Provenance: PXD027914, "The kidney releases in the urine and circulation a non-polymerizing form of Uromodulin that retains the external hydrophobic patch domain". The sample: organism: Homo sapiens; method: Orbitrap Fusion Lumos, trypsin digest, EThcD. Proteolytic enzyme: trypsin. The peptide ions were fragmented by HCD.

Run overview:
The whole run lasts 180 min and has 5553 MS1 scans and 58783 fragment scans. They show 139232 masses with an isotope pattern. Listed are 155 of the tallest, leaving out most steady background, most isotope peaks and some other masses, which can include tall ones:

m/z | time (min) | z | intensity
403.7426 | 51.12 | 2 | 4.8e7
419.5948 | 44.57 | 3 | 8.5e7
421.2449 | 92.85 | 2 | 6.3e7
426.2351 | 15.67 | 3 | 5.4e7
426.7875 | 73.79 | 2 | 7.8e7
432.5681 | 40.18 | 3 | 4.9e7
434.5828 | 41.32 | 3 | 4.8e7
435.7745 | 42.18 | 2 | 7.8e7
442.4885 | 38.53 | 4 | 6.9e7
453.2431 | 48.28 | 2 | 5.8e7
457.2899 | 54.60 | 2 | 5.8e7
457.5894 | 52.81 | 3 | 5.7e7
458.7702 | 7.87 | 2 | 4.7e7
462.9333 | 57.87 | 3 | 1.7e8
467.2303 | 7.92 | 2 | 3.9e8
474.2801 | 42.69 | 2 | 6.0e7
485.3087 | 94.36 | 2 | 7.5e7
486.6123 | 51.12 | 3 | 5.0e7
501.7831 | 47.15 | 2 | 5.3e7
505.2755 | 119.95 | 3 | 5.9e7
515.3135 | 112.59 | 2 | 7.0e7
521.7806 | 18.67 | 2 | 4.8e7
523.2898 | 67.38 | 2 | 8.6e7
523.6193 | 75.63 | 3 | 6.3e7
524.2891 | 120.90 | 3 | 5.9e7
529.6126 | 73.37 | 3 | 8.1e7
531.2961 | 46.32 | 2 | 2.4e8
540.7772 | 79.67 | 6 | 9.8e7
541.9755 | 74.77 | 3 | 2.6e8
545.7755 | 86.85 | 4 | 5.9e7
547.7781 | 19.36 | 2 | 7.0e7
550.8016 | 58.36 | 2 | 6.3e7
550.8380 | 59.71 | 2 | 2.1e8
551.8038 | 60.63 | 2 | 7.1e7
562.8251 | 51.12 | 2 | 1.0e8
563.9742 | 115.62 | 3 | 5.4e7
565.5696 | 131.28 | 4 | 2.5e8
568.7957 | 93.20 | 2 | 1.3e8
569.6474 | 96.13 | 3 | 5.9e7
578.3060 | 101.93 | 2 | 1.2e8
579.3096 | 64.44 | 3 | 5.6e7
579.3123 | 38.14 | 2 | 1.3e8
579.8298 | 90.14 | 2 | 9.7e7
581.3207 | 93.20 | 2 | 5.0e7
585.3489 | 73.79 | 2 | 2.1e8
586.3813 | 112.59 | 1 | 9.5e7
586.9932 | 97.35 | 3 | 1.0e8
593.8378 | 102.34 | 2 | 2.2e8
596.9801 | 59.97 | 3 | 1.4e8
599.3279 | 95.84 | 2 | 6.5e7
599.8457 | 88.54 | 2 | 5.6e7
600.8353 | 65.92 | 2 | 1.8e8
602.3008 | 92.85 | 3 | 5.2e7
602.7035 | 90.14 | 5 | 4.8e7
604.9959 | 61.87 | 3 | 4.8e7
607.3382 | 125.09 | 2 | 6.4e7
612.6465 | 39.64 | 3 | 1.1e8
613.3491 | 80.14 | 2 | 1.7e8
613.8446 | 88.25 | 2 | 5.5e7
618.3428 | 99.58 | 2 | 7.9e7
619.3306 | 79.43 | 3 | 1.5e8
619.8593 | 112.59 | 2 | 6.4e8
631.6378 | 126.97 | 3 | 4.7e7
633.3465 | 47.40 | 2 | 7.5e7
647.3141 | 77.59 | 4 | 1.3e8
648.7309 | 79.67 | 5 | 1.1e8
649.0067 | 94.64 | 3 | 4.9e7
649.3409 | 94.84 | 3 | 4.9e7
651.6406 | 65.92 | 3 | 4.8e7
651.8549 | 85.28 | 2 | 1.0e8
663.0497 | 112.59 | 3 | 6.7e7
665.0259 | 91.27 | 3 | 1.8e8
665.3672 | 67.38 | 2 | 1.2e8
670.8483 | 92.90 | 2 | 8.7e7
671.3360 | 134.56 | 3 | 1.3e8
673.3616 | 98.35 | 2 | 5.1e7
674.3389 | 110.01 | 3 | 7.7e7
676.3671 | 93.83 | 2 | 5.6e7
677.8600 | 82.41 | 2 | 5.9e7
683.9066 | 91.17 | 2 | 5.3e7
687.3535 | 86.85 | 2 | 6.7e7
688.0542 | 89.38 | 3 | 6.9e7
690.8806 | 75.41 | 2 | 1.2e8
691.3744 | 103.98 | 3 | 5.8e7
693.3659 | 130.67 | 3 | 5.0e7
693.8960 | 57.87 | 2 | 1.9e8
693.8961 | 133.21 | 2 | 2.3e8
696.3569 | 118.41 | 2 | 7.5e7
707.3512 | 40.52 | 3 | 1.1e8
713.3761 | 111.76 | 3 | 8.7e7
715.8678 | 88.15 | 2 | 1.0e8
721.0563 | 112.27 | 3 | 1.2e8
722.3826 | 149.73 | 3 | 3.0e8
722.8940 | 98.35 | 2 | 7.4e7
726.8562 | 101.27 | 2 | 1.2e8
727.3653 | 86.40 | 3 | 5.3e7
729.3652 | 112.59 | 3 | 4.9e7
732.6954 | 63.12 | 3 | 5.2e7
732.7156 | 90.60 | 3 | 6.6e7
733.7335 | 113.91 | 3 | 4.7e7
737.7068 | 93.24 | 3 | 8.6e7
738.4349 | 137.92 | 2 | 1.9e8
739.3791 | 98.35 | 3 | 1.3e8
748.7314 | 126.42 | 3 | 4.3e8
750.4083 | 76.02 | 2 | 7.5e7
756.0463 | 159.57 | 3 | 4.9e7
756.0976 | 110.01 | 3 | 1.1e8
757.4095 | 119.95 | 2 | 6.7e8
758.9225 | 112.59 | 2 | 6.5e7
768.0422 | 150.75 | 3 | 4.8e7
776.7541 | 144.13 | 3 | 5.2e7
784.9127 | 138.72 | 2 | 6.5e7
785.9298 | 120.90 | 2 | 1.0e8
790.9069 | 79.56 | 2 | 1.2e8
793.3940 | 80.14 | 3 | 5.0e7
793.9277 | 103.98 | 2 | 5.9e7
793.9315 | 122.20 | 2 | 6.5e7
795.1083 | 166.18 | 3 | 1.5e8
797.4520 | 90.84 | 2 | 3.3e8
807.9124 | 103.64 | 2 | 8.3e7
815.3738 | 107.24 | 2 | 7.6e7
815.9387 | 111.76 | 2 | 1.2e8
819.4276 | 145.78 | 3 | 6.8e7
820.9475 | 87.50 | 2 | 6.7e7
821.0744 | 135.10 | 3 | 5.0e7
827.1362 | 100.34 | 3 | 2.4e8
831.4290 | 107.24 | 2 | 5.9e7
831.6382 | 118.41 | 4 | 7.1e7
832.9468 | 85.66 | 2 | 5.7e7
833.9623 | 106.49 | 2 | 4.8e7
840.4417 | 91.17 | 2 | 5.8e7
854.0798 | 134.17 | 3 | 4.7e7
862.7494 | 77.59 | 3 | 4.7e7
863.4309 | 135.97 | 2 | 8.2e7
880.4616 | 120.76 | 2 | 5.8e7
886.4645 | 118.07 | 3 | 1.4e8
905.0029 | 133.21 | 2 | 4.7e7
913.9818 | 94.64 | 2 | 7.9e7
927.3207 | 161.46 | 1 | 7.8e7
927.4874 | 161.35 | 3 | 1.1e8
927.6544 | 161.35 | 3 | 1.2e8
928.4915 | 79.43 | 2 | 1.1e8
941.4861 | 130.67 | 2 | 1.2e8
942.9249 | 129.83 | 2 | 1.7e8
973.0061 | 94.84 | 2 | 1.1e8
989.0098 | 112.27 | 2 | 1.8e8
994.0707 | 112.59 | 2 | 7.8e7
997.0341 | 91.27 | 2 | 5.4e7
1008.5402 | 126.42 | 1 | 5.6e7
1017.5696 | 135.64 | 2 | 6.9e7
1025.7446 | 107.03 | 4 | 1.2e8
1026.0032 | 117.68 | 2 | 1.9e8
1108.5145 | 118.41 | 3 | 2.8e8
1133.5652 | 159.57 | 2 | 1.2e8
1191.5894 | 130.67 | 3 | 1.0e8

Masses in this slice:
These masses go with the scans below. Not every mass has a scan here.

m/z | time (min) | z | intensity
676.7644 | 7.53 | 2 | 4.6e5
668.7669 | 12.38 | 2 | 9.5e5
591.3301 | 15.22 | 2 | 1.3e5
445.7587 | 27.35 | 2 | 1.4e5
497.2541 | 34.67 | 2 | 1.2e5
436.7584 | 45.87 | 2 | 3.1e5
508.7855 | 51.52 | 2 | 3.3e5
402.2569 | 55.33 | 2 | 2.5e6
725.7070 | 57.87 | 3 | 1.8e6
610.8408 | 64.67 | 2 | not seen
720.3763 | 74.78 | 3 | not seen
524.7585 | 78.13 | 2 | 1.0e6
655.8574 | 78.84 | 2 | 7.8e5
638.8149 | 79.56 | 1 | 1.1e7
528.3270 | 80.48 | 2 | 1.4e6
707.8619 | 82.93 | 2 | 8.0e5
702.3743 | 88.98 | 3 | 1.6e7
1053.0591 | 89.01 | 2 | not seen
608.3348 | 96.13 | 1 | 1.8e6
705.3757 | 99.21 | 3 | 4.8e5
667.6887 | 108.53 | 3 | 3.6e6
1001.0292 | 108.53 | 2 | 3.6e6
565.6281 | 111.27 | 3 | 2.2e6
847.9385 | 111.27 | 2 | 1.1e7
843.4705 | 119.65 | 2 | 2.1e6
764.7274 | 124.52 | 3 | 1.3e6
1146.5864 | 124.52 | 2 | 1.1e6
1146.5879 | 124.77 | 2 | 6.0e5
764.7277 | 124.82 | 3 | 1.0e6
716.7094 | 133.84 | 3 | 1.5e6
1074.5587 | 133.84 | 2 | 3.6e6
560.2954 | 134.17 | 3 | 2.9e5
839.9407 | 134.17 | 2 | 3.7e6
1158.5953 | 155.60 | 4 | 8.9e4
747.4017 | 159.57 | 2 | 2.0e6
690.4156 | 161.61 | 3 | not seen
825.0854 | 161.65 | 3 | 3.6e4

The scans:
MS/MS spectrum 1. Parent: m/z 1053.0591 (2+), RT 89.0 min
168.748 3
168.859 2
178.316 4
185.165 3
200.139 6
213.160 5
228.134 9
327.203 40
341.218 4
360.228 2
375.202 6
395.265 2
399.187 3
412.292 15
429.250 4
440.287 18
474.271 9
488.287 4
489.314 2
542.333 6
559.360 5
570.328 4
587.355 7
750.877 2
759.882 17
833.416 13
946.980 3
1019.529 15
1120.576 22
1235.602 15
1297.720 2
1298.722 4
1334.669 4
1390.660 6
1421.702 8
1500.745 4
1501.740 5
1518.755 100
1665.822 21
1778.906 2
Ions assigned:
489.314	y4
1019.529	y9
1120.576	y10 +T
1235.602	y11 +D
1334.669	y12 +V
1421.702	y13 +S
1518.755	y14 +P
759.882	y14²⁺
1665.822	y15 +F
833.416	y15²⁺
1778.906	y16 +I
946.980	y17²⁺ +N
213.160	b2 +VL
327.203	b3 +N
440.287	b4 +I
587.355	b5 +F
1500.745	y14-H2O
1501.740	y14-NH3
750.877	y14-H2O²⁺
570.328	b5-NH3
185.165	a2
412.292	a4
559.360	a5
200.139	int. LN-CO
228.134	int. LN
341.218	int. LNI
375.202	int. NIF
399.187	int. PSVD
488.287	int. LNIF
Peptide call: VLNIFPSVDTPTC[+57.0215]ATSVRK
Posterior probability: 99%

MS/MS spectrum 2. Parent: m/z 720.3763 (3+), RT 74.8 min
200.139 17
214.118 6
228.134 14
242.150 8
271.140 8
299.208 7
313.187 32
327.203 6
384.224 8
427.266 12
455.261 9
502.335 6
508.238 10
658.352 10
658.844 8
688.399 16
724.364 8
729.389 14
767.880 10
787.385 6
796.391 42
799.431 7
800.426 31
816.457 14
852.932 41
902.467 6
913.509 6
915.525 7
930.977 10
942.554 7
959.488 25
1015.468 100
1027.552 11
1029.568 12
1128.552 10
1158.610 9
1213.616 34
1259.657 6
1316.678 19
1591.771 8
Ions assigned:
502.335	y4
688.399	y6 +GE
816.457	y7 +Q
915.525	y8 +V
1029.568	y9 +N
1158.610	y10 +E
1259.657	y11 +T
1316.678	y12 +G
658.844	y12²⁺
724.364	y13²⁺ +M
767.880	y14²⁺ +S
1591.771	y15 +G
796.391	y15²⁺
852.932	y16²⁺ +L
902.467	y17²⁺ +V
930.977	y18²⁺ +G
959.488	y19²⁺ +G
242.150	b3 +GAL
455.261	b6 +GGV
799.431	y7-NH3
787.385	y15-H2O²⁺
427.266	a6
214.118	int. NV
327.203	int. LGGV
Peptide call: GALGGVLGSMGTENVQGEVQKK
Posterior probability: 99%
Probably co-isolated: NIGENIAAGLDTPR [z=2] - b2 228.134, y6 658.352, y7 729.389, y8 800.426, y9 913.509, y10 1027.552, y12 1213.616

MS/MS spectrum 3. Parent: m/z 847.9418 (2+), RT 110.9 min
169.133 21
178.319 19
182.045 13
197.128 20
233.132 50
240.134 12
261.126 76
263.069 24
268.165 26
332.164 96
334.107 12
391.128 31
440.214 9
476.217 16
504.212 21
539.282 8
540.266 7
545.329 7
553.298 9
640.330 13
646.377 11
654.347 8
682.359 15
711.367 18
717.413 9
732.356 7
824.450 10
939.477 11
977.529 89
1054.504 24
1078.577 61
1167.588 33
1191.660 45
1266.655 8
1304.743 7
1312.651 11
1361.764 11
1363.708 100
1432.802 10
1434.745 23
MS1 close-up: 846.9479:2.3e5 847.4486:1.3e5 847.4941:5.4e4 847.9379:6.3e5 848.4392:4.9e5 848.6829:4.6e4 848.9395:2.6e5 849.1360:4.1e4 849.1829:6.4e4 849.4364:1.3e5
Ions assigned:
545.329	y5
646.377	y6 +T
717.413	y7 +A
977.529	y9 +PY
1078.577	y10 +T
1191.660	y11 +L
1304.743	y12 +L
1361.764	y13 +G
1432.802	y14 +A
263.069	b2 +DM[+15.9949]
334.107	b3 +A
391.128	b4 +G
504.212	b5 +L
440.214	b5-CH4SO
553.298	b6-CH4SO
654.347	b7-CH4SO
476.217	a5
Peptide call: DM[+15.9949]AGLLTPYATGELVK
Posterior probability: 99%

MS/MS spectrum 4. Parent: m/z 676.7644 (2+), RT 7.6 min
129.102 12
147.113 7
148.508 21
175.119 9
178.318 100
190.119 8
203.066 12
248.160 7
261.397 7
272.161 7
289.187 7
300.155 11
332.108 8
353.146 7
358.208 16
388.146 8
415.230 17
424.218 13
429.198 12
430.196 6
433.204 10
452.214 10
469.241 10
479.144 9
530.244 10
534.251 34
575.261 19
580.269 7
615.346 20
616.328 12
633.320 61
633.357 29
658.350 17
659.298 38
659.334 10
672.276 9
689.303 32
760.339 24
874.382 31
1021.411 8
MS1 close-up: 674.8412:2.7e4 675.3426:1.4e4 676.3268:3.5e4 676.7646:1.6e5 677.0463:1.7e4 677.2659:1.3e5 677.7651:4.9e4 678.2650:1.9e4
Ions assigned:
147.113	y1 +K
358.208	y4 +PGG
415.230	y5 +G
575.261	y6 +C[+57.0215]
689.303	y7 +N
760.339	y8 +A
874.382	y9 +N
1021.411	y10 +M[+15.9949]
203.066	b2 +SD
332.108	b3 +E
479.144	b4 +M[+15.9949]
129.102	y1-H2O
672.276	y7-NH3
Peptide call: SDEM[+15.9949]NANC[+57.0215]GPGGK
Posterior probability: 99%

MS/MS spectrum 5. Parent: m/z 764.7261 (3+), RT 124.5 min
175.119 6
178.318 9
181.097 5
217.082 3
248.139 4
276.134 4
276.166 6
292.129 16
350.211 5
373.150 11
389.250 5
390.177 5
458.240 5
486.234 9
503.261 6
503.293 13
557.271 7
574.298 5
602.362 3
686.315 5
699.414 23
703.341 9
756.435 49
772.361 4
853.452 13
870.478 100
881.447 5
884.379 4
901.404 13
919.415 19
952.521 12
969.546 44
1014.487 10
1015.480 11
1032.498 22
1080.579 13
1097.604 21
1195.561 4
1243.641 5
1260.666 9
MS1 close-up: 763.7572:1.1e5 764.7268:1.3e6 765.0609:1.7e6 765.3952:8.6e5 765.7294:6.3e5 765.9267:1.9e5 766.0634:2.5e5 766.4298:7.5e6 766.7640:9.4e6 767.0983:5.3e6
Ions assigned:
175.119	y1 +R
276.166	y2 +T
389.250	y3 +L
503.293	y4 +N
602.362	y5 +V
699.414	y6 +P
350.211	y6²⁺
756.435	y7 +G
870.478	y8 +N
969.546	y9 +V
1097.604	y10 +Q
1260.666	y11 +Y
276.134	b2 +QF
390.177	b3 +N
503.261	b4 +L
574.298	b5 +A
703.341	b6 +E
919.415	b8 +SE
1032.498	b9 +L
1195.561	b10 +Y
853.452	y8-NH3
952.521	y9-NH3
1080.579	y10-NH3
1243.641	y11-NH3
373.150	b3-NH3
486.234	b4-NH3
557.271	b5-NH3
686.315	b6-NH3
772.361	b7-H2O
901.404	b8-H2O
1014.487	b9-H2O
1015.480	b9-NH3
248.139	a2
217.082	int. ES
292.129	int. YQ
Peptide call: QFNLAESELYQVNGPVNLTR
Posterior probability: 99%

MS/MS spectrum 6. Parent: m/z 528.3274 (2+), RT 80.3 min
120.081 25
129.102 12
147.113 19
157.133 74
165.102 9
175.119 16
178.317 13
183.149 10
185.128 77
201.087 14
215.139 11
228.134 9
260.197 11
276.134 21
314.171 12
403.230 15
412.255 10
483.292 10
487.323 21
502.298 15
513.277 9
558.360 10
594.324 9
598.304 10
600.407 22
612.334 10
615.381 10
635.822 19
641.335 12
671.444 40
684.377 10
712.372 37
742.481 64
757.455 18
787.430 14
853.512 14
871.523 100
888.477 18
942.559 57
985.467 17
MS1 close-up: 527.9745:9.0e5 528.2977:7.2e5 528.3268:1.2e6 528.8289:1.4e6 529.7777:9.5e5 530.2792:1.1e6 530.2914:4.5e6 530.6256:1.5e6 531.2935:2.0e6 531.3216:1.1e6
Ions assigned:
147.113	y1 +K
260.197	y2 +I
487.323	y4 +NL
600.407	y5 +L
671.444	y6 +A
742.481	y7 +A
871.523	y8 +E
942.559	y9 +A
185.128	b2 +LA
314.171	b3 +E
129.102	y1-H2O
853.512	y8-H2O
157.133	a2
201.087	int. AE
228.134	int. LN
412.255	int. ALNL
Peptide call: LAEAALNLIK
Posterior probability: 99%
Probably co-isolated: QRLDQALAQLAVQK [z=3] - b4 513.277, y5 558.360, b5 641.335, b6 712.372, y7 757.455

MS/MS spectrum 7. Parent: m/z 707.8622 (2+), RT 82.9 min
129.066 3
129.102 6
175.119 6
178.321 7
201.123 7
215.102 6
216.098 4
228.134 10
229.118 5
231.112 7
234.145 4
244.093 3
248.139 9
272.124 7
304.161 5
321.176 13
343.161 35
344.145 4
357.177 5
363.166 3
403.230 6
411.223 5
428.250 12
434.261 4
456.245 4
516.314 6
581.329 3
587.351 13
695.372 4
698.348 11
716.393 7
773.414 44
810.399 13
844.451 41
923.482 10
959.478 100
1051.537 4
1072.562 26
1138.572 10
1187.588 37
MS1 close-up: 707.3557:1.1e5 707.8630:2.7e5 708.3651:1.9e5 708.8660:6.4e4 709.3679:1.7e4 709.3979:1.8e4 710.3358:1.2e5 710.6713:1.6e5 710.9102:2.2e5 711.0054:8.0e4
Ions assigned:
175.119	y1 +R
304.161	y2 +E
403.230	y3 +V
516.314	y4 +L
587.351	y5 +A
716.393	y6 +E
773.414	y7 +G
844.451	y8 +A
959.478	y9 +D
1072.562	y10 +I
1187.588	y11 +D
129.066	b2 +AG
228.134	b3 +V
343.161	b4 +D
456.245	b5 +I
428.250	a5
201.123	int. DI-CO
215.102	int. VD
229.118	int. DI
244.093	int. DAG
272.124	int. GVD
344.145	int. DID
357.177	int. IDAG
Peptide call: AGVDIDAGEALVER
Posterior probability: 99%

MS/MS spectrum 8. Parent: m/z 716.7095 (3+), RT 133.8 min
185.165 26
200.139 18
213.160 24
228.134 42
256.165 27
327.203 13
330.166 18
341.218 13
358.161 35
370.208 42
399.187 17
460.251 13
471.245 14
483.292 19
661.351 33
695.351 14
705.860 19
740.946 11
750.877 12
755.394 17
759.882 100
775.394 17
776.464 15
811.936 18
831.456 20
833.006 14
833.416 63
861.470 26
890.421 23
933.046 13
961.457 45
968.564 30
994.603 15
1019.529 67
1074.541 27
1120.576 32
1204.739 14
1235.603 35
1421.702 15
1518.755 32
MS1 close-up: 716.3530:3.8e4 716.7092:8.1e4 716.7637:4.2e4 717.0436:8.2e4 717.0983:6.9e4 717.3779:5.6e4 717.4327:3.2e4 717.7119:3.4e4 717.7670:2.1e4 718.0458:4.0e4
Ions assigned:
1019.529	y9
1120.576	y10 +T
1235.603	y11 +D
1421.702	y13 +SV
1518.755	y14 +P
759.882	y14²⁺
833.416	y15²⁺ +F
256.165	b2 +[+43.0058]-VL
370.208	b3 +N
483.292	b4 +I
750.877	y14-H2O²⁺
200.139	int. LN-CO
228.134	int. LN
341.218	int. LNI
399.187	int. PSVD
Peptide call: [+43.0058]-VLNIFPSVDTPTC[+57.0215]ATSVRK
Posterior probability: 35%
Also possible: none of these (65%)

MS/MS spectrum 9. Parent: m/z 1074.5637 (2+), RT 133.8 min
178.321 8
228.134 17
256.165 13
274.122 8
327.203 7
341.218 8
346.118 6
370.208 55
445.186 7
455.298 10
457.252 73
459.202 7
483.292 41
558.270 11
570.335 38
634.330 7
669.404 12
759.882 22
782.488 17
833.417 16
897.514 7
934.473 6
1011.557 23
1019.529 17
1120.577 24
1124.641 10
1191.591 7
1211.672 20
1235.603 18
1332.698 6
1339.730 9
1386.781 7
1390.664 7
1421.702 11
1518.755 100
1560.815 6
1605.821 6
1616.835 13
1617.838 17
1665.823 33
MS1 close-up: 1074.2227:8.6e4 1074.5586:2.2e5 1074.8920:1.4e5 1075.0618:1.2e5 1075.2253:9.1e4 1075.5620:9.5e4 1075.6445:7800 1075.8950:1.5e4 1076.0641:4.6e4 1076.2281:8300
Ions assigned:
1019.529	y9
1120.577	y10 +T
1235.603	y11 +D
1421.702	y13 +SV
1518.755	y14 +P
759.882	y14²⁺
1665.823	y15 +F
833.417	y15²⁺
256.165	b2 +[+43.0058]-VL
370.208	b3 +N
483.292	b4 +I
455.298	a4
228.134	int. LN
341.218	int. LNI
Peptide call: [+43.0058]-VLNIFPSVDTPTC[+57.0215]ATSVRK
Posterior probability: 40%
Also possible: none of these (60%)

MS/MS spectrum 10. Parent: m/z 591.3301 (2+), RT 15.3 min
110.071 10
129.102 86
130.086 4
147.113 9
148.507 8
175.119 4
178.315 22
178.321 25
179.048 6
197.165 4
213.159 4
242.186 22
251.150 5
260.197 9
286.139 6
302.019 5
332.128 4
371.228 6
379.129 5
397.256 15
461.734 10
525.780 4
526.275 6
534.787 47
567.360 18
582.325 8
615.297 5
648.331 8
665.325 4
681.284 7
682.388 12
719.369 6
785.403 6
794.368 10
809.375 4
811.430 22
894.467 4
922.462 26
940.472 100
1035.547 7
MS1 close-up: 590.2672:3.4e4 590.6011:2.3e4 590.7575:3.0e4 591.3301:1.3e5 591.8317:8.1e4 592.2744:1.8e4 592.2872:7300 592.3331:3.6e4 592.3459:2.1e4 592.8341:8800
Ions assigned:
147.113	y1 +K
260.197	y2 +L
397.256	y3 +H
567.360	y5 +GI
682.388	y6 +D
811.430	y7 +E
940.472	y8 +E
534.787	y9²⁺ +K
242.186	b2 +LK
371.228	b3 +E
615.297	b5 +ED
785.403	b7 +GI
922.462	b8 +H
461.734	b8²⁺
1035.547	b9 +L
129.102	y1-H2O
130.086	y1-NH3
525.780	y9-H2O²⁺
526.275	y9-NH3²⁺
894.467	a8
582.325	p-H2O²⁺
251.150	int. IH
286.139	int. DGI
110.071	Imm-H
Peptide call: LKEEDGIHLK
Posterior probability: 99%

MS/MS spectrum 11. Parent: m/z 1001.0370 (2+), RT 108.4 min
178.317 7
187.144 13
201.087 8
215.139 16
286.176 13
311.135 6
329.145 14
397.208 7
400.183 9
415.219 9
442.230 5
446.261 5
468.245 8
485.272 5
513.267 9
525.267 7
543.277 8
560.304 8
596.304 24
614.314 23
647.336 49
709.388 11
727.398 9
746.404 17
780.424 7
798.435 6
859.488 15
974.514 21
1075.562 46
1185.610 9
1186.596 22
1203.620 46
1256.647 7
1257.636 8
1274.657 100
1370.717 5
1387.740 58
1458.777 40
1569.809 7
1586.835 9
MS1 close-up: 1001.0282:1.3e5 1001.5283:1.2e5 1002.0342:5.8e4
Ions assigned:
446.261	y4
560.304	y5 +N
647.336	y6 +S
746.404	y7 +V
859.488	y8 +L
974.514	y9 +D
1075.562	y10 +T
1203.620	y11 +Q
1274.657	y12 +A
1387.740	y13 +L
1458.777	y14 +A
1586.835	y15 +Q
215.139	b2 +TL
286.176	b3 +A
415.219	b4 +E
543.277	b5 +Q
614.314	b6 +A
727.398	b7 +L
798.435	b8 +A
1185.610	y11-H2O
1186.596	y11-NH3
1256.647	y12-H2O
1257.636	y12-NH3
1370.717	y13-NH3
1569.809	y15-NH3
397.208	b4-H2O
525.267	b5-H2O
596.304	b6-H2O
709.388	b7-H2O
780.424	b8-H2O
187.144	a2
201.087	int. AE
311.135	int. AEQ-H2O
329.145	int. AEQ
400.183	int. AEQA
442.230	int. LAEQ
Peptide call: TLAEQALAQTDLVSNDAIK
Posterior probability: 90%

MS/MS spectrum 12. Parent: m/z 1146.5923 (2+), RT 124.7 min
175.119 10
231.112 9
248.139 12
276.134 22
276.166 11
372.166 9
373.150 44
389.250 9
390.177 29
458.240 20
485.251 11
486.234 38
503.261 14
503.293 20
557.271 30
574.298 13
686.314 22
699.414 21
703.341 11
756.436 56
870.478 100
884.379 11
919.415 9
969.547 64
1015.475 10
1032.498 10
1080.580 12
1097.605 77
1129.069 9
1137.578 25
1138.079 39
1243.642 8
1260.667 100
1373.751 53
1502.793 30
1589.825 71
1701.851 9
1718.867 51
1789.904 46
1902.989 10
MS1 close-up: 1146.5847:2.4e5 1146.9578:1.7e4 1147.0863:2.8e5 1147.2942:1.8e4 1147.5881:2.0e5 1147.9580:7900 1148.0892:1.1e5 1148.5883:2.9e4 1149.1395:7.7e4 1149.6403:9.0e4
The same neutral mass as scan 5, in a different charge state and at about the same time. Shared peaks include scan 5's y3, y4, y6, y7, y8, y9, y10 and y11.
Ions assigned:
175.119	y1 +R
276.166	y2 +T
389.250	y3 +L
503.293	y4 +N
699.414	y6 +PV
756.436	y7 +G
870.478	y8 +N
969.547	y9 +V
1097.605	y10 +Q
1260.667	y11 +Y
1373.751	y12 +L
1502.793	y13 +E
1589.825	y14 +S
1718.867	y15 +E
1902.989	y17 +LA
276.134	b2 +QF
390.177	b3 +N
503.261	b4 +L
574.298	b5 +A
703.341	b6 +E
919.415	b8 +SE
1032.498	b9 +L
1080.580	y10-NH3
1243.642	y11-NH3
1701.851	y15-NH3
372.166	b3-H2O
373.150	b3-NH3
485.251	b4-H2O
486.234	b4-NH3
557.271	b5-NH3
686.314	b6-NH3
1015.475	b9-NH3
248.139	a2
1137.578	p-H2O²⁺
1138.079	p-NH3²⁺
Peptide call: QFNLAESELYQVNGPVNLTR
Posterior probability: 90%

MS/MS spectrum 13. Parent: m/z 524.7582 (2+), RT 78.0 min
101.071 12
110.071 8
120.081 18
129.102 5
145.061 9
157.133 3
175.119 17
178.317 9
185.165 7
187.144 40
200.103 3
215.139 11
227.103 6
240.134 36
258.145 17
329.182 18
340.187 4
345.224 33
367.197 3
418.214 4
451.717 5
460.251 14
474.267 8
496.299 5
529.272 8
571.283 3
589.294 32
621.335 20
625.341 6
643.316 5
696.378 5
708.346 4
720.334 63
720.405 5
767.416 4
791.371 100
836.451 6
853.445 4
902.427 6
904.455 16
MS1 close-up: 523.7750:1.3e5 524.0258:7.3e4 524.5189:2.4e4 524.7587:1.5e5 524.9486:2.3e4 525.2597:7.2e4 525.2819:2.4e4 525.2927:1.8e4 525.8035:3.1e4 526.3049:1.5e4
Ions assigned:
175.119	y1 +R
345.224	y3 +GL
460.251	y4 +D
589.294	y5 +E
720.334	y6 +M
791.371	y7 +A
904.455	y8 +I
145.061	b1 +[+43.0058]-T
258.145	b2 +I
329.182	b3 +A
571.283	y5-H2O
240.134	b2-H2O
Peptide call: [+43.0058]-TIAMEDGLR
Posterior probability: 90%

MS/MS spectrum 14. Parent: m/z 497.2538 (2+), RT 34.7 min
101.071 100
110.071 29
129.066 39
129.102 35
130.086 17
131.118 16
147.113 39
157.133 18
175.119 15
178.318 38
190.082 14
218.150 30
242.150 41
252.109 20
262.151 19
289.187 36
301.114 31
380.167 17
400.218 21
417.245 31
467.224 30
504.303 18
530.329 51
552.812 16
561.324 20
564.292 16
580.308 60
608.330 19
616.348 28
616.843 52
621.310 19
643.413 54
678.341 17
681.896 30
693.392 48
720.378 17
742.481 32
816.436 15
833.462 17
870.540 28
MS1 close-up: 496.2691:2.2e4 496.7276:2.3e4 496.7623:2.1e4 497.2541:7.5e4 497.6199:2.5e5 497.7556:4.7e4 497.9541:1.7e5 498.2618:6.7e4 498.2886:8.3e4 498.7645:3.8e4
Ions assigned:
175.119	y1 +R
467.224	y3 +YE
580.308	y4 +I
693.392	y5 +I
301.114	b3 +DGQ
101.071	Imm-Q
Peptide call: DGQIIYER
Posterior probability: 55%
Also possible: DGQLIYER (20%); DGQLLYER (20%)
I/L variants: identical fragment masses.
Probably co-isolated: GALQNHQVLIQAAK [z=3] - b2 129.066, y1 147.113, y2 218.150, b3 242.150, y3 289.187, y4 417.245, y5 530.329, b6 621.310, y6 643.413, y7 742.481, y8 870.540

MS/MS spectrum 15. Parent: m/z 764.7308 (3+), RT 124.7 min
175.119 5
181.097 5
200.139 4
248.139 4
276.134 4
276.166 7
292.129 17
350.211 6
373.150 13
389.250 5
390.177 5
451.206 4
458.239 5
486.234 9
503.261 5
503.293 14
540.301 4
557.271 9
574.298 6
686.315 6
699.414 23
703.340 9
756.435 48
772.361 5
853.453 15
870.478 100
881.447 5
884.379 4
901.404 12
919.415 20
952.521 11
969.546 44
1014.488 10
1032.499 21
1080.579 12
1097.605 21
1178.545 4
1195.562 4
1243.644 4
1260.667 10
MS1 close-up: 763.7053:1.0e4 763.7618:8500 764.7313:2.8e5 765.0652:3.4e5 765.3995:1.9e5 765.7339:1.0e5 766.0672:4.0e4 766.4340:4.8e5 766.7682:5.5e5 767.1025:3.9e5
Same neutral mass as scan 12, at another charge and at about the same time. Shared peaks include that scan's y3, y4, y6, y7, y8, y9, y10 and y11.
Ions assigned:
175.119	y1 +R
276.166	y2 +T
389.250	y3 +L
503.293	y4 +N
699.414	y6 +PV
350.211	y6²⁺
756.435	y7 +G
870.478	y8 +N
969.546	y9 +V
1097.605	y10 +Q
1260.667	y11 +Y
276.134	b2 +QF
390.177	b3 +N
503.261	b4 +L
574.298	b5 +A
703.340	b6 +E
919.415	b8 +SE
1032.499	b9 +L
1195.562	b10 +Y
853.453	y8-NH3
952.521	y9-NH3
1080.579	y10-NH3
540.301	y10-H2O²⁺
1243.644	y11-NH3
373.150	b3-NH3
486.234	b4-NH3
557.271	b5-NH3
686.315	b6-NH3
772.361	b7-H2O
901.404	b8-H2O
1014.488	b9-H2O
1178.545	b10-NH3
248.139	a2
292.129	int. YQ
Peptide call: QFNLAESELYQVNGPVNLTR
Posterior probability: 90%

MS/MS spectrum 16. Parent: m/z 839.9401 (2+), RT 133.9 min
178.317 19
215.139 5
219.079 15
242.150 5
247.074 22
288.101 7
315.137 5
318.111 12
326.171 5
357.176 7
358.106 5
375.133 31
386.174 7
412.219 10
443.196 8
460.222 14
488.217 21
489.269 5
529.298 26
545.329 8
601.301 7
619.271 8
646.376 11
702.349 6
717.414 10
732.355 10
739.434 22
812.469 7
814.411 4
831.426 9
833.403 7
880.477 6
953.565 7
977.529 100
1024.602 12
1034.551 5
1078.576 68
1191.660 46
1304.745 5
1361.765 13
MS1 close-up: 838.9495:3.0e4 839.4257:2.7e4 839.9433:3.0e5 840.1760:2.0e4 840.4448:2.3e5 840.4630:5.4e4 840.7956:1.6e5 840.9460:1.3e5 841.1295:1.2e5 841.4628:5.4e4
Compared with scan 3, this peptide measures about 16.00 Da lighter. The peaks in common include scan 3's y5, y6, y7, y9, y10, y11, y12 and y13. Shifted by that mass: that scan's b3 to 318.111, b4 to 375.133, b5 to 488.217.
Ions assigned:
545.329	y5
646.376	y6 +T
717.414	y7 +A
880.477	y8 +Y
977.529	y9 +P
489.269	y9²⁺
1078.576	y10 +T
1191.660	y11 +L
1304.745	y12 +L
1361.765	y13 +G
247.074	b2 +DM
318.111	b3 +A
375.133	b4 +G
488.217	b5 +L
601.301	b6 +L
702.349	b7 +T
219.079	a2
460.222	a5
831.426	p-NH3²⁺
215.139	int. LT
242.150	int. AGL
619.271	int. PYATGE
Peptide call: DMAGLLTPYATGELVK
Posterior probability: 99%
Probably co-isolated: LATLKPGMPWEDGVALTPLPEVGK [z=3] - y5 529.298, y7 739.434, b8 812.469, y9 953.565, y10 1024.602

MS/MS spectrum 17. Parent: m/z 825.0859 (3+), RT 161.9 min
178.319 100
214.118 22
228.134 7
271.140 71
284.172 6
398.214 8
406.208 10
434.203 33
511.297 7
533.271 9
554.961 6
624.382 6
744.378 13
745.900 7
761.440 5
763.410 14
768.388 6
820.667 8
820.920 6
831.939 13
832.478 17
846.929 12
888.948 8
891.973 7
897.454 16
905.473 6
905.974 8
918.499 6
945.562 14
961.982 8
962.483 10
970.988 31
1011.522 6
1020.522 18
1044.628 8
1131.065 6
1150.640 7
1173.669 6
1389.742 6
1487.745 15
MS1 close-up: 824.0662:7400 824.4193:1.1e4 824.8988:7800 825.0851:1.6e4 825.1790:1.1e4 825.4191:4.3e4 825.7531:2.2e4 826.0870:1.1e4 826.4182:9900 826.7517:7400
Ions assigned:
284.172	y2 +HK
398.214	y3 +N
511.297	y4 +L
624.382	y5 +L
761.440	y6 +H
832.478	y7 +A
945.562	y8 +I
1044.628	y9 +V
1173.669	y10 +E
1389.742	y12 +DT
745.900	y13²⁺ +T
846.929	y15²⁺ +SD
897.454	y16²⁺ +T
970.988	y17²⁺ +F
1020.522	y18²⁺ +V
214.118	b2 +[+43.0058]-GL
271.140	b3 +G
434.203	b4 +Y
533.271	b5 +V
888.948	y16-NH3²⁺
961.982	y17-H2O²⁺
962.483	y17-NH3²⁺
1011.522	y18-H2O²⁺
406.208	a4
228.134	int. LN
Peptide call: [+43.0058]-GLGYVFTSDTDTEVIAHLLNHK
Posterior probability: 90%

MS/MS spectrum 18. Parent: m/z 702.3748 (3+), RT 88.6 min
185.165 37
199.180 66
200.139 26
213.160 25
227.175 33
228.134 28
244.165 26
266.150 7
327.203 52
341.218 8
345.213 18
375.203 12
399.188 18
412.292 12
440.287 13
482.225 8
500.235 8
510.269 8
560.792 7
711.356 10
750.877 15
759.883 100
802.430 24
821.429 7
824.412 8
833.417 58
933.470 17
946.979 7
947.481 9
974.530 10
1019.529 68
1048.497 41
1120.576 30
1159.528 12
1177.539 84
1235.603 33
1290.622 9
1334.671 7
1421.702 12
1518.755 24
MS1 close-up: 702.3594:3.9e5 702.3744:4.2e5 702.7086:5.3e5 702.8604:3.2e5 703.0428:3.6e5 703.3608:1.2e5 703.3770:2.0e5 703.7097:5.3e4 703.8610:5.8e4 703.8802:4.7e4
The same neutral mass as scan 1, in a different charge state and at about the same time. Shared peaks include that scan's y10, y11, y12, y13, y14, y14²⁺, y15²⁺ and y17²⁺.
Ions assigned:
821.429	y7
1019.529	y9 +PT
510.269	y9²⁺
1120.576	y10 +T
560.792	y10²⁺
1235.603	y11 +D
1334.671	y12 +V
1421.702	y13 +S
711.356	y13²⁺
1518.755	y14 +P
759.883	y14²⁺
833.417	y15²⁺ +F
946.979	y17²⁺ +NI
213.160	b2 +VL
327.203	b3 +N
440.287	b4 +I
750.877	y14-H2O²⁺
824.412	y15-H2O²⁺
185.165	a2
412.292	a4
200.139	int. LN-CO
228.134	int. LN
341.218	int. LNI
375.203	int. NIF
399.188	int. PSVD
500.235	int. PSVDT
947.481	y17²⁺ isotope
Peptide call: VLNIFPSVDTPTC[+57.0215]ATSVRK
Posterior probability: 99%
Probably co-isolated: LLEDMTNELTPK [z=2] - b2 227.175, y2 244.165, y3 345.213, y7 802.430, y8 933.470, y9 1048.497, y10 1177.539, y11 1290.622

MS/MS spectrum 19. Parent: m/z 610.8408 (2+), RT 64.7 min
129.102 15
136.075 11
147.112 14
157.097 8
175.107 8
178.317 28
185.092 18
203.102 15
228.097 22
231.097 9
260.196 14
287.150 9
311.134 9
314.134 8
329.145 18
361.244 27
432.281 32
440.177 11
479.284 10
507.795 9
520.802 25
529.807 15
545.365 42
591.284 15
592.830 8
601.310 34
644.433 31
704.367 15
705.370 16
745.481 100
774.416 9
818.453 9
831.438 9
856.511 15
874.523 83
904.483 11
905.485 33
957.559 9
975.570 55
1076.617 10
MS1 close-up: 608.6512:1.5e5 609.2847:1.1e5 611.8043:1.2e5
Ions assigned:
147.112	y1 +K
260.196	y2 +L
361.244	y3 +T
432.281	y4 +A
545.365	y5 +L
644.433	y6 +V
745.481	y7 +T
874.523	y8 +E
975.570	y9 +T
1076.617	y10 +T
129.102	y1-H2O
856.511	y8-H2O
957.559	y9-H2O
479.284	y9-H2O²⁺
529.807	y10-H2O²⁺
228.097	b3-H2O
329.145	b4-H2O
175.107	int. TT-CO
185.092	int. TT-H2O
203.102	int. TT
231.097	int. TE
Peptide call: GSTTETVLATLK
Posterior probability: 99%

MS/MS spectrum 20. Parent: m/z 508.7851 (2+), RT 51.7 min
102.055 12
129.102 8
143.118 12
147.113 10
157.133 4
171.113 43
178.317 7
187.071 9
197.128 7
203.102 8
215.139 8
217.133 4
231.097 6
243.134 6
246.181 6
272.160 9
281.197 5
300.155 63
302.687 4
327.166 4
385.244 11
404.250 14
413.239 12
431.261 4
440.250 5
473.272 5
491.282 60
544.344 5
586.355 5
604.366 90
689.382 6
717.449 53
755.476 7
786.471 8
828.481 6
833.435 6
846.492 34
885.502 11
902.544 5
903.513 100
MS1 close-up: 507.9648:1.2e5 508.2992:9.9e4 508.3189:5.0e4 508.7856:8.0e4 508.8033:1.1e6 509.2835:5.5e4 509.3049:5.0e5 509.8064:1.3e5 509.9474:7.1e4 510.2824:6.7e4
Ions assigned:
147.113	y1 +K
431.261	y4 +GNL
544.344	y5 +L
786.471	y7 +EI
231.097	b2 +TE
129.102	y1-H2O
203.102	a2
102.055	Imm-E
Peptide call: TEEILGNLK
Posterior probability: 90%
Probably co-isolated: LGEIISGTVK [z=2] - b2 171.113, y2 246.181, b3 300.155, y4 404.250, b4 413.239, y5 491.282, y6 604.366, y7 717.449, y8 846.492, y9 903.513

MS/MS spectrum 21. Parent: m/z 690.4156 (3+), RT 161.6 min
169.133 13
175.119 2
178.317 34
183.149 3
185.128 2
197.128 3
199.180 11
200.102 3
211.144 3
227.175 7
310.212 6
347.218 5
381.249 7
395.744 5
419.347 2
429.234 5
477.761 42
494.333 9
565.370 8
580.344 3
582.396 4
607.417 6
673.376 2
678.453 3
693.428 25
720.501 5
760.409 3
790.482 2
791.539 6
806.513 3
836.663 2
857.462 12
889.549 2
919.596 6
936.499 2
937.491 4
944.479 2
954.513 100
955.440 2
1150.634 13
Ions assigned:
175.119	y1 +R
673.376	y5
760.409	y6 +S
857.462	y7 +P
429.234	y7²⁺
954.513	y8 +P
477.761	y8²⁺
1150.634	y10 +PV
227.175	b2 +LL
607.417	b6
720.501	b7 +L
791.539	b8 +A
919.596	b9 +Q
936.499	y8-H2O
937.491	y8-NH3
199.180	a2
169.133	int. PV-CO
183.149	int. LP-CO
185.128	int. AL
197.128	int. PV
200.102	int. AQ
211.144	int. LP
310.212	int. PLV
381.249	int. PLVA
494.333	int. PLVAL
565.370	int. PLVALA
Peptide call: LLPLVALAQPVPPSAQLWR
Posterior probability: 99%

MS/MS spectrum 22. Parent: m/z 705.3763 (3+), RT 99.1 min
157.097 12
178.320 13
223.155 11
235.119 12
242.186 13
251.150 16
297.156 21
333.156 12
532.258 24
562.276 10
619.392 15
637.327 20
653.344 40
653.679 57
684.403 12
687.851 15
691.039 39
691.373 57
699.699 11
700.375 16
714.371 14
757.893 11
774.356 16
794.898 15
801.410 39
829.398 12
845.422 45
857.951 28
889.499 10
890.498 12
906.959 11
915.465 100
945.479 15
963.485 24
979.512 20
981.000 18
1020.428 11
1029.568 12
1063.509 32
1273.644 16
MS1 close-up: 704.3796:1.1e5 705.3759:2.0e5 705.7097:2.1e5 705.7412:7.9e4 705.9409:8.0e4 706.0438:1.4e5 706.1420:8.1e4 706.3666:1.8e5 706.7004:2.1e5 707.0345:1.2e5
Ions assigned:
1029.568	y9
700.375	y12²⁺ +EQI
757.893	y13²⁺ +D
801.410	y14²⁺ +S
857.951	y15²⁺ +L
915.465	y16²⁺ +D
979.512	y17²⁺ +K
653.344	y17³⁺
157.097	b1 +[+43.0058]-I
691.373	y12-H2O²⁺
906.959	y16-NH3²⁺
699.699	p-NH3³⁺
653.679	y17³⁺ isotope
Peptide call: [+43.0058]-IKDLSDEQIEQLRGEVAK
Posterior probability: 35%
Also possible: none of these (65%)

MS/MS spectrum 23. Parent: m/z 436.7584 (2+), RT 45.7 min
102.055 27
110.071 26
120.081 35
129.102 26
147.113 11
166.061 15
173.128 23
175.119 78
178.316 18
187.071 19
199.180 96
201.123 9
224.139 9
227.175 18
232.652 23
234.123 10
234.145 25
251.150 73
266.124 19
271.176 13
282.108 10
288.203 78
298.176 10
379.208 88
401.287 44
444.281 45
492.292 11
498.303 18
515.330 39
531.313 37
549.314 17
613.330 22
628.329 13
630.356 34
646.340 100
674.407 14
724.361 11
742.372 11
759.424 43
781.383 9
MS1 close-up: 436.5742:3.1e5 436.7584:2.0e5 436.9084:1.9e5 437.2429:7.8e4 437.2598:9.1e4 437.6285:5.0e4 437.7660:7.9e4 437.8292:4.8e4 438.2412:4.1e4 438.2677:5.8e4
Ions assigned:
147.113	y1 +K
234.145	y2 +S
444.281	y4 +PL
531.313	y5 +S
646.340	y6 +D
759.424	y7 +L
227.175	b2 +LL
129.102	y1-H2O
628.329	y6-H2O
199.180	a2
298.176	int. SPL
Peptide call: LLDSPLSK
Posterior probability: 98%
Probably co-isolated: IHQLGEDNLLR [z=3] - y1 175.119, b2 251.150, y2 288.203, b3 379.208, y3 401.287, b4 492.292, y4 515.330, b5 549.314, y5 630.356

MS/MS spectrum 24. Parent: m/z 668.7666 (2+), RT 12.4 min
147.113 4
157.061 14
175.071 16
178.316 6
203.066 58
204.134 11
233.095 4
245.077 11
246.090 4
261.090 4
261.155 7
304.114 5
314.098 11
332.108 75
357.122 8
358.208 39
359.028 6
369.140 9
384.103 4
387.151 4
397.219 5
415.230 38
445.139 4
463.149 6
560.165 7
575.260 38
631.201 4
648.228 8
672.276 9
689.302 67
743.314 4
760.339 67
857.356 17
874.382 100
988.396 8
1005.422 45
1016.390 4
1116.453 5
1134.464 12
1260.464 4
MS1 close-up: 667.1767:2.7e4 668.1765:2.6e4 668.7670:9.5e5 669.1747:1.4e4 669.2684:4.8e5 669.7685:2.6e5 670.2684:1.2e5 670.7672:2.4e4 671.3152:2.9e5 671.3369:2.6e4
Compared with scan 4, the neutral mass is about 16.00 Da lighter. The peaks in common include scan 4's b3, y1, y4, y5, y6, y7, y8 and y9. Shifted by that mass: that scan's b4 to 463.149, y10 to 1005.422.
Ions assigned:
147.113	y1 +K
204.134	y2 +G
261.155	y3 +G
358.208	y4 +P
415.230	y5 +G
575.260	y6 +C[+57.0215]
689.302	y7 +N
760.339	y8 +A
874.382	y9 +N
1005.422	y10 +M
1134.464	y11 +E
203.066	b2 +SD
332.108	b3 +E
463.149	b4 +M
648.228	b6 +NA
672.276	y7-NH3
743.314	y8-NH3
857.356	y9-NH3
988.396	y10-NH3
1116.453	y11-H2O
314.098	b3-H2O
445.139	b4-H2O
560.165	b5-NH3
631.201	b6-NH3
175.071	a2
304.114	a3
233.095	int. EM-CO
245.077	int. DE
246.090	int. MN
261.090	int. EM
Peptide call: SDEMNANC[+57.0215]GPGGK
Posterior probability: 99%

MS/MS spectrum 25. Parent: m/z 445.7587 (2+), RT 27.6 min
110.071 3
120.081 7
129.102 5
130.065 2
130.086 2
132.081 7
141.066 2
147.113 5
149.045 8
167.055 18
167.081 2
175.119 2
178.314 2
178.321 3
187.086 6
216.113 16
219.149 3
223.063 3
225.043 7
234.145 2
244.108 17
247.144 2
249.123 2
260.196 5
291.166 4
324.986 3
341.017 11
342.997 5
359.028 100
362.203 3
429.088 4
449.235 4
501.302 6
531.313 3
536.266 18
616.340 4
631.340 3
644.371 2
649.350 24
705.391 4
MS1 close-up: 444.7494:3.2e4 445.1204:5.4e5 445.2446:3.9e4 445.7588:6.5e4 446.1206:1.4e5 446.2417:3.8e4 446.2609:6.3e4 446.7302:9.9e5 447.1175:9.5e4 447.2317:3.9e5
Ions assigned:
147.113	y1 +K
644.371	y6
247.144	b2 +VF
616.340	b6
129.102	y1-H2O
130.086	y1-NH3
219.149	a2
120.081	Imm-F
Peptide call: VFAIANQK
Posterior probability: 90%

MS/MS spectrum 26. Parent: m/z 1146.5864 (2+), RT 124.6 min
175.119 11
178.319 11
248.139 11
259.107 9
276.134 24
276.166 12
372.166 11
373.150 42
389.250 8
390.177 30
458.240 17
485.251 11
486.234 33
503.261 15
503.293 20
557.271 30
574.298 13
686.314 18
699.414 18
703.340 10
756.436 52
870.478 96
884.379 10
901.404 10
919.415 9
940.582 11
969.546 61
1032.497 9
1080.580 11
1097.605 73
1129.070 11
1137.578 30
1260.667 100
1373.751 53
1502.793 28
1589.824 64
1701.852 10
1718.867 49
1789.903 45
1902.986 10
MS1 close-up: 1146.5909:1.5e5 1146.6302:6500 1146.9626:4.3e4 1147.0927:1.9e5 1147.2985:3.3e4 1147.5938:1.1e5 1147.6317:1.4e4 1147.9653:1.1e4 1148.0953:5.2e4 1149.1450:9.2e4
The same neutral mass as scan 5, in a different charge state and at about the same time. Shared peaks include scan 5's y3, y4, y6, y7, y8, y9, y10 and y11.
Ions assigned:
175.119	y1 +R
276.166	y2 +T
389.250	y3 +L
503.293	y4 +N
699.414	y6 +PV
756.436	y7 +G
870.478	y8 +N
969.546	y9 +V
1097.605	y10 +Q
1260.667	y11 +Y
1373.751	y12 +L
1502.793	y13 +E
1589.824	y14 +S
1718.867	y15 +E
1902.986	y17 +LA
276.134	b2 +QF
390.177	b3 +N
503.261	b4 +L
574.298	b5 +A
703.340	b6 +E
919.415	b8 +SE
1032.497	b9 +L
1080.580	y10-NH3
1701.852	y15-NH3
259.107	b2-NH3
372.166	b3-H2O
373.150	b3-NH3
485.251	b4-H2O
486.234	b4-NH3
557.271	b5-NH3
686.314	b6-NH3
901.404	b8-H2O
248.139	a2
1137.578	p-H2O²⁺
Peptide call: QFNLAESELYQVNGPVNLTR
Posterior probability: 99%

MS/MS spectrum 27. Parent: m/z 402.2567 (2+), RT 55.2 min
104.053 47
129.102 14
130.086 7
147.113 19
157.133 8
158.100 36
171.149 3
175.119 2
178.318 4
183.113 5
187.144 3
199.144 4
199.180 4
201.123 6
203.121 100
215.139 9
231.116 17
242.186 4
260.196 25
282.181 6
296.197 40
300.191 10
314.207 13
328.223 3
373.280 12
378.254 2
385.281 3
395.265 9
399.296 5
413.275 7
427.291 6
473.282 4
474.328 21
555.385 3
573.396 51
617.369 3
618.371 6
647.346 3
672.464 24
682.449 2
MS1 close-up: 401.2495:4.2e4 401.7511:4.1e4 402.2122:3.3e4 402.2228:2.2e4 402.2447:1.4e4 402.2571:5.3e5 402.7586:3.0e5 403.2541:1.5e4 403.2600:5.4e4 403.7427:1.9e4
Ions assigned:
147.113	y1 +K
260.196	y2 +I
373.280	y3 +L
474.328	y4 +T
573.396	y5 +V
672.464	y6 +V
231.116	b2 +MV
129.102	y1-H2O
130.086	y1-NH3
242.186	y2-H2O
555.385	y5-H2O
328.223	y6-NH3²⁺
203.121	a2
171.149	int. VV-CO
183.113	int. VT-H2O
187.144	int. TL-CO
199.144	int. VV
201.123	int. VT
215.139	int. TL
282.181	int. VVT-H2O
296.197	int. VTL-H2O
300.191	int. VVT
314.207	int. VTL
413.275	int. VVTL
427.291	int. VTLI
104.053	Imm-M
Peptide call: MVVTLIK
Posterior probability: 99%

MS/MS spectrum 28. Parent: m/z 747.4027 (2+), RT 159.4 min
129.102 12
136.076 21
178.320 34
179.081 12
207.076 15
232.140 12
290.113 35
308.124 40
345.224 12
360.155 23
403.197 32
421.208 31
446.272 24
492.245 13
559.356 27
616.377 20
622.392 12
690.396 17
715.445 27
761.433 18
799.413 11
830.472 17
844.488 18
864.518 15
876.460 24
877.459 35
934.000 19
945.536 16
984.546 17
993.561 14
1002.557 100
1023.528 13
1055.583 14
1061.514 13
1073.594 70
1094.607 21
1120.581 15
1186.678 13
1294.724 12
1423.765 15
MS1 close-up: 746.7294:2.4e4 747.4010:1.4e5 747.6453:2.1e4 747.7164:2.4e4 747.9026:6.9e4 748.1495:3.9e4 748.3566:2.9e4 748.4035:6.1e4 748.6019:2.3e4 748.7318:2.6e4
Ions assigned:
232.140	y2 +GR
345.224	y3 +L
616.377	y6 +SAL
715.445	y7 +V
844.488	y8 +E
945.536	y9 +T
1002.557	y10 +G
1073.594	y11 +A
1186.678	y12 +L
207.076	b1 +[+43.0058]-Y
308.124	b2 +T
421.208	b3 +L
492.245	b4 +A
984.546	y10-H2O
1055.583	y11-H2O
290.113	b2-H2O
403.197	b3-H2O
179.081	a1
136.076	Imm-Y
Peptide call: [+43.0058]-YTLAGTEVSALLGR
Posterior probability: 85%
Also possible: none of these (15%)

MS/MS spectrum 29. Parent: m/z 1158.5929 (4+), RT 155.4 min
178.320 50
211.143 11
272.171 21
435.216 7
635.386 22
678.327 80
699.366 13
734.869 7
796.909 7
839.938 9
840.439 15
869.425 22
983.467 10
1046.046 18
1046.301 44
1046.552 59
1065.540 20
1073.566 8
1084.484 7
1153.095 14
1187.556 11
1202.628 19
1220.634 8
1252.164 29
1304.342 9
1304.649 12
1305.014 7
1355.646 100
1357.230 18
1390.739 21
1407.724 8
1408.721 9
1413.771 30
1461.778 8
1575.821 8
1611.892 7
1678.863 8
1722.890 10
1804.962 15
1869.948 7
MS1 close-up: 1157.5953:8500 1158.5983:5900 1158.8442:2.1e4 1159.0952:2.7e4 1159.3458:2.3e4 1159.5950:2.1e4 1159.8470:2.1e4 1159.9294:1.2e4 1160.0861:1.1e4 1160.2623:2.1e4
Ions assigned: none made
Peptide call: unassigned

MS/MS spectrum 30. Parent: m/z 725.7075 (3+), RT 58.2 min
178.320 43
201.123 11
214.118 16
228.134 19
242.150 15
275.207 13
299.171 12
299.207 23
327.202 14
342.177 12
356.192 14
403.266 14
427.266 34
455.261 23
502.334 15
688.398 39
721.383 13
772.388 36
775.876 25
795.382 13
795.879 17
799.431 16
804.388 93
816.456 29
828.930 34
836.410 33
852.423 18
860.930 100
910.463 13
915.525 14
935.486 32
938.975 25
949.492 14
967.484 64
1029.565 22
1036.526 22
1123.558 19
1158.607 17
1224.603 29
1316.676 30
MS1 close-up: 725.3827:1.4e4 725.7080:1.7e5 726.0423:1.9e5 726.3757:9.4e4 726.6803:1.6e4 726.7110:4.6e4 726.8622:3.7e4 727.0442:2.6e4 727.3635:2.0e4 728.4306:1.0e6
Compared with scan 2, the neutral mass is about 15.99 Da heavier. Shared peaks include that scan's b6, y4, y6, y7, y8, y9, y10 and y12. Moved by the same mass, divided by the ion's charge: that scan's y14²⁺ to 775.876, y15²⁺ to 804.388, y16²⁺ to 860.930, y17²⁺ to 910.463, y18²⁺ to 938.975.
Ions assigned:
275.207	y2 +KK
403.266	y3 +Q
502.334	y4 +V
688.398	y6 +GE
816.456	y7 +Q
915.525	y8 +V
1029.565	y9 +N
1158.607	y10 +E
1316.676	y12 +GT
775.876	y14²⁺ +SM[+15.9949]
804.388	y15²⁺ +G
860.930	y16²⁺ +L
910.463	y17²⁺ +V
938.975	y18²⁺ +G
967.484	y19²⁺ +G
242.150	b3 +GAL
299.171	b4 +G
356.192	b5 +G
455.261	b6 +V
799.431	y7-NH3
772.388	y15-CH4SO²⁺
795.382	y15-H2O²⁺
795.879	y15-NH3²⁺
828.930	y16-CH4SO²⁺
852.423	y16-NH3²⁺
935.486	y19-CH4SO²⁺
427.266	a6
214.118	int. NV
228.134	int. VQ
327.202	int. LGGV
342.177	int. NVQ
Peptide call: GALGGVLGSM[+15.9949]GTENVQGEVQKK
Posterior probability: 99%

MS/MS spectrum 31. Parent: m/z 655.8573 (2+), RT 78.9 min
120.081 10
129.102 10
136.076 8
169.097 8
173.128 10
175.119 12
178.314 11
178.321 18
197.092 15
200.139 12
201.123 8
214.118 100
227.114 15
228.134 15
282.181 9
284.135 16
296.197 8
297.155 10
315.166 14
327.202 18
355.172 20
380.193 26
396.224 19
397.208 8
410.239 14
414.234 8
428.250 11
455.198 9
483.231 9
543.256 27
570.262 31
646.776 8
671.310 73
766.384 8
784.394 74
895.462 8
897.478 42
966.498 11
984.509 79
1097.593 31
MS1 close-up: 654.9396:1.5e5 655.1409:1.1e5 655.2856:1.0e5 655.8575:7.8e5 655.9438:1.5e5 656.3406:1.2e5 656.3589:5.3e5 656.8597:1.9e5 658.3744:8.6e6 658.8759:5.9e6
Ions assigned:
227.114	y2 +HA
284.135	y3 +G
355.172	y4 +A
483.231	y5 +Q
570.262	y6 +S
671.310	y7 +T
784.394	y8 +L
897.478	y9 +L
984.509	y10 +S
1097.593	y11 +L
214.118	b2 +VN
327.202	b3 +L
414.234	b4 +S
766.384	y8-H2O
966.498	y10-H2O
197.092	b2-NH3
396.224	b4-H2O
397.208	b4-NH3
173.128	int. LS-CO
200.139	int. NL-CO
201.123	int. LS
228.134	int. NL
297.155	int. NLS-H2O
315.166	int. NLS
428.250	int. NLSL
Peptide call: VNLSLLTSQAGHA
Posterior probability: 99%

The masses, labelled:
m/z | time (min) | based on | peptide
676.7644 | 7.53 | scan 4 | SDEM[+15.9949]NANC[+57.0215]GPGGK
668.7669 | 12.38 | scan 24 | SDEMNANC[+57.0215]GPGGK
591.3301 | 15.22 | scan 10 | LKEEDGIHLK
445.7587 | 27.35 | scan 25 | VFAIANQK
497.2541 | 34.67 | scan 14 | DGQIIYER (I or L uncertain)
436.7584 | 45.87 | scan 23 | LLDSPLSK
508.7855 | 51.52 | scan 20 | TEEILGNLK
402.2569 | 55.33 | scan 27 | MVVTLIK
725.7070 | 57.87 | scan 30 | GALGGVLGSM[+15.9949]GTENVQGEVQKK
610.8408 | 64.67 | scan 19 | GSTTETVLATLK
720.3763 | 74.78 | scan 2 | GALGGVLGSMGTENVQGEVQKK
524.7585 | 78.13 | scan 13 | [+43.0058]-TIAMEDGLR
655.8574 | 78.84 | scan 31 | VNLSLLTSQAGHA
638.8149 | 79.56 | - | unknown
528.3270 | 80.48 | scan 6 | LAEAALNLIK
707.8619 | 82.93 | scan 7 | AGVDIDAGEALVER
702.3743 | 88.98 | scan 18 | VLNIFPSVDTPTC[+57.0215]ATSVRK
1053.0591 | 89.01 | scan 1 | VLNIFPSVDTPTC[+57.0215]ATSVRK
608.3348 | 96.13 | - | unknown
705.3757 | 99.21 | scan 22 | [+43.0058]-IKDLSDEQIEQLRGEVAK (only a guess)
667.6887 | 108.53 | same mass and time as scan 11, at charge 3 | TLAEQALAQTDLVSNDAIK
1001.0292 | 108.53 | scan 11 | TLAEQALAQTDLVSNDAIK
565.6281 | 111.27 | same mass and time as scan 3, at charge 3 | DM[+15.9949]AGLLTPYATGELVK
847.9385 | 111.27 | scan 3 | DM[+15.9949]AGLLTPYATGELVK
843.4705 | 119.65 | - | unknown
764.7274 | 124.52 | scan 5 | QFNLAESELYQVNGPVNLTR
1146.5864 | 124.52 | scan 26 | QFNLAESELYQVNGPVNLTR
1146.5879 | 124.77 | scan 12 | QFNLAESELYQVNGPVNLTR
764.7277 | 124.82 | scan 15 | QFNLAESELYQVNGPVNLTR
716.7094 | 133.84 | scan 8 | [+43.0058]-VLNIFPSVDTPTC[+57.0215]ATSVRK (only a guess)
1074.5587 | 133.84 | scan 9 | [+43.0058]-VLNIFPSVDTPTC[+57.0215]ATSVRK (only a guess)
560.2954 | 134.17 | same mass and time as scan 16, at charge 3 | DMAGLLTPYATGELVK
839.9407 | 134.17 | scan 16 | DMAGLLTPYATGELVK
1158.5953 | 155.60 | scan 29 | unknown
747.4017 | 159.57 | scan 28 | [+43.0058]-YTLAGTEVSALLGR
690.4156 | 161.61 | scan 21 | LLPLVALAQPVPPSAQLWR
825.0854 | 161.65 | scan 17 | [+43.0058]-GLGYVFTSDTDTEVIAHLLNHK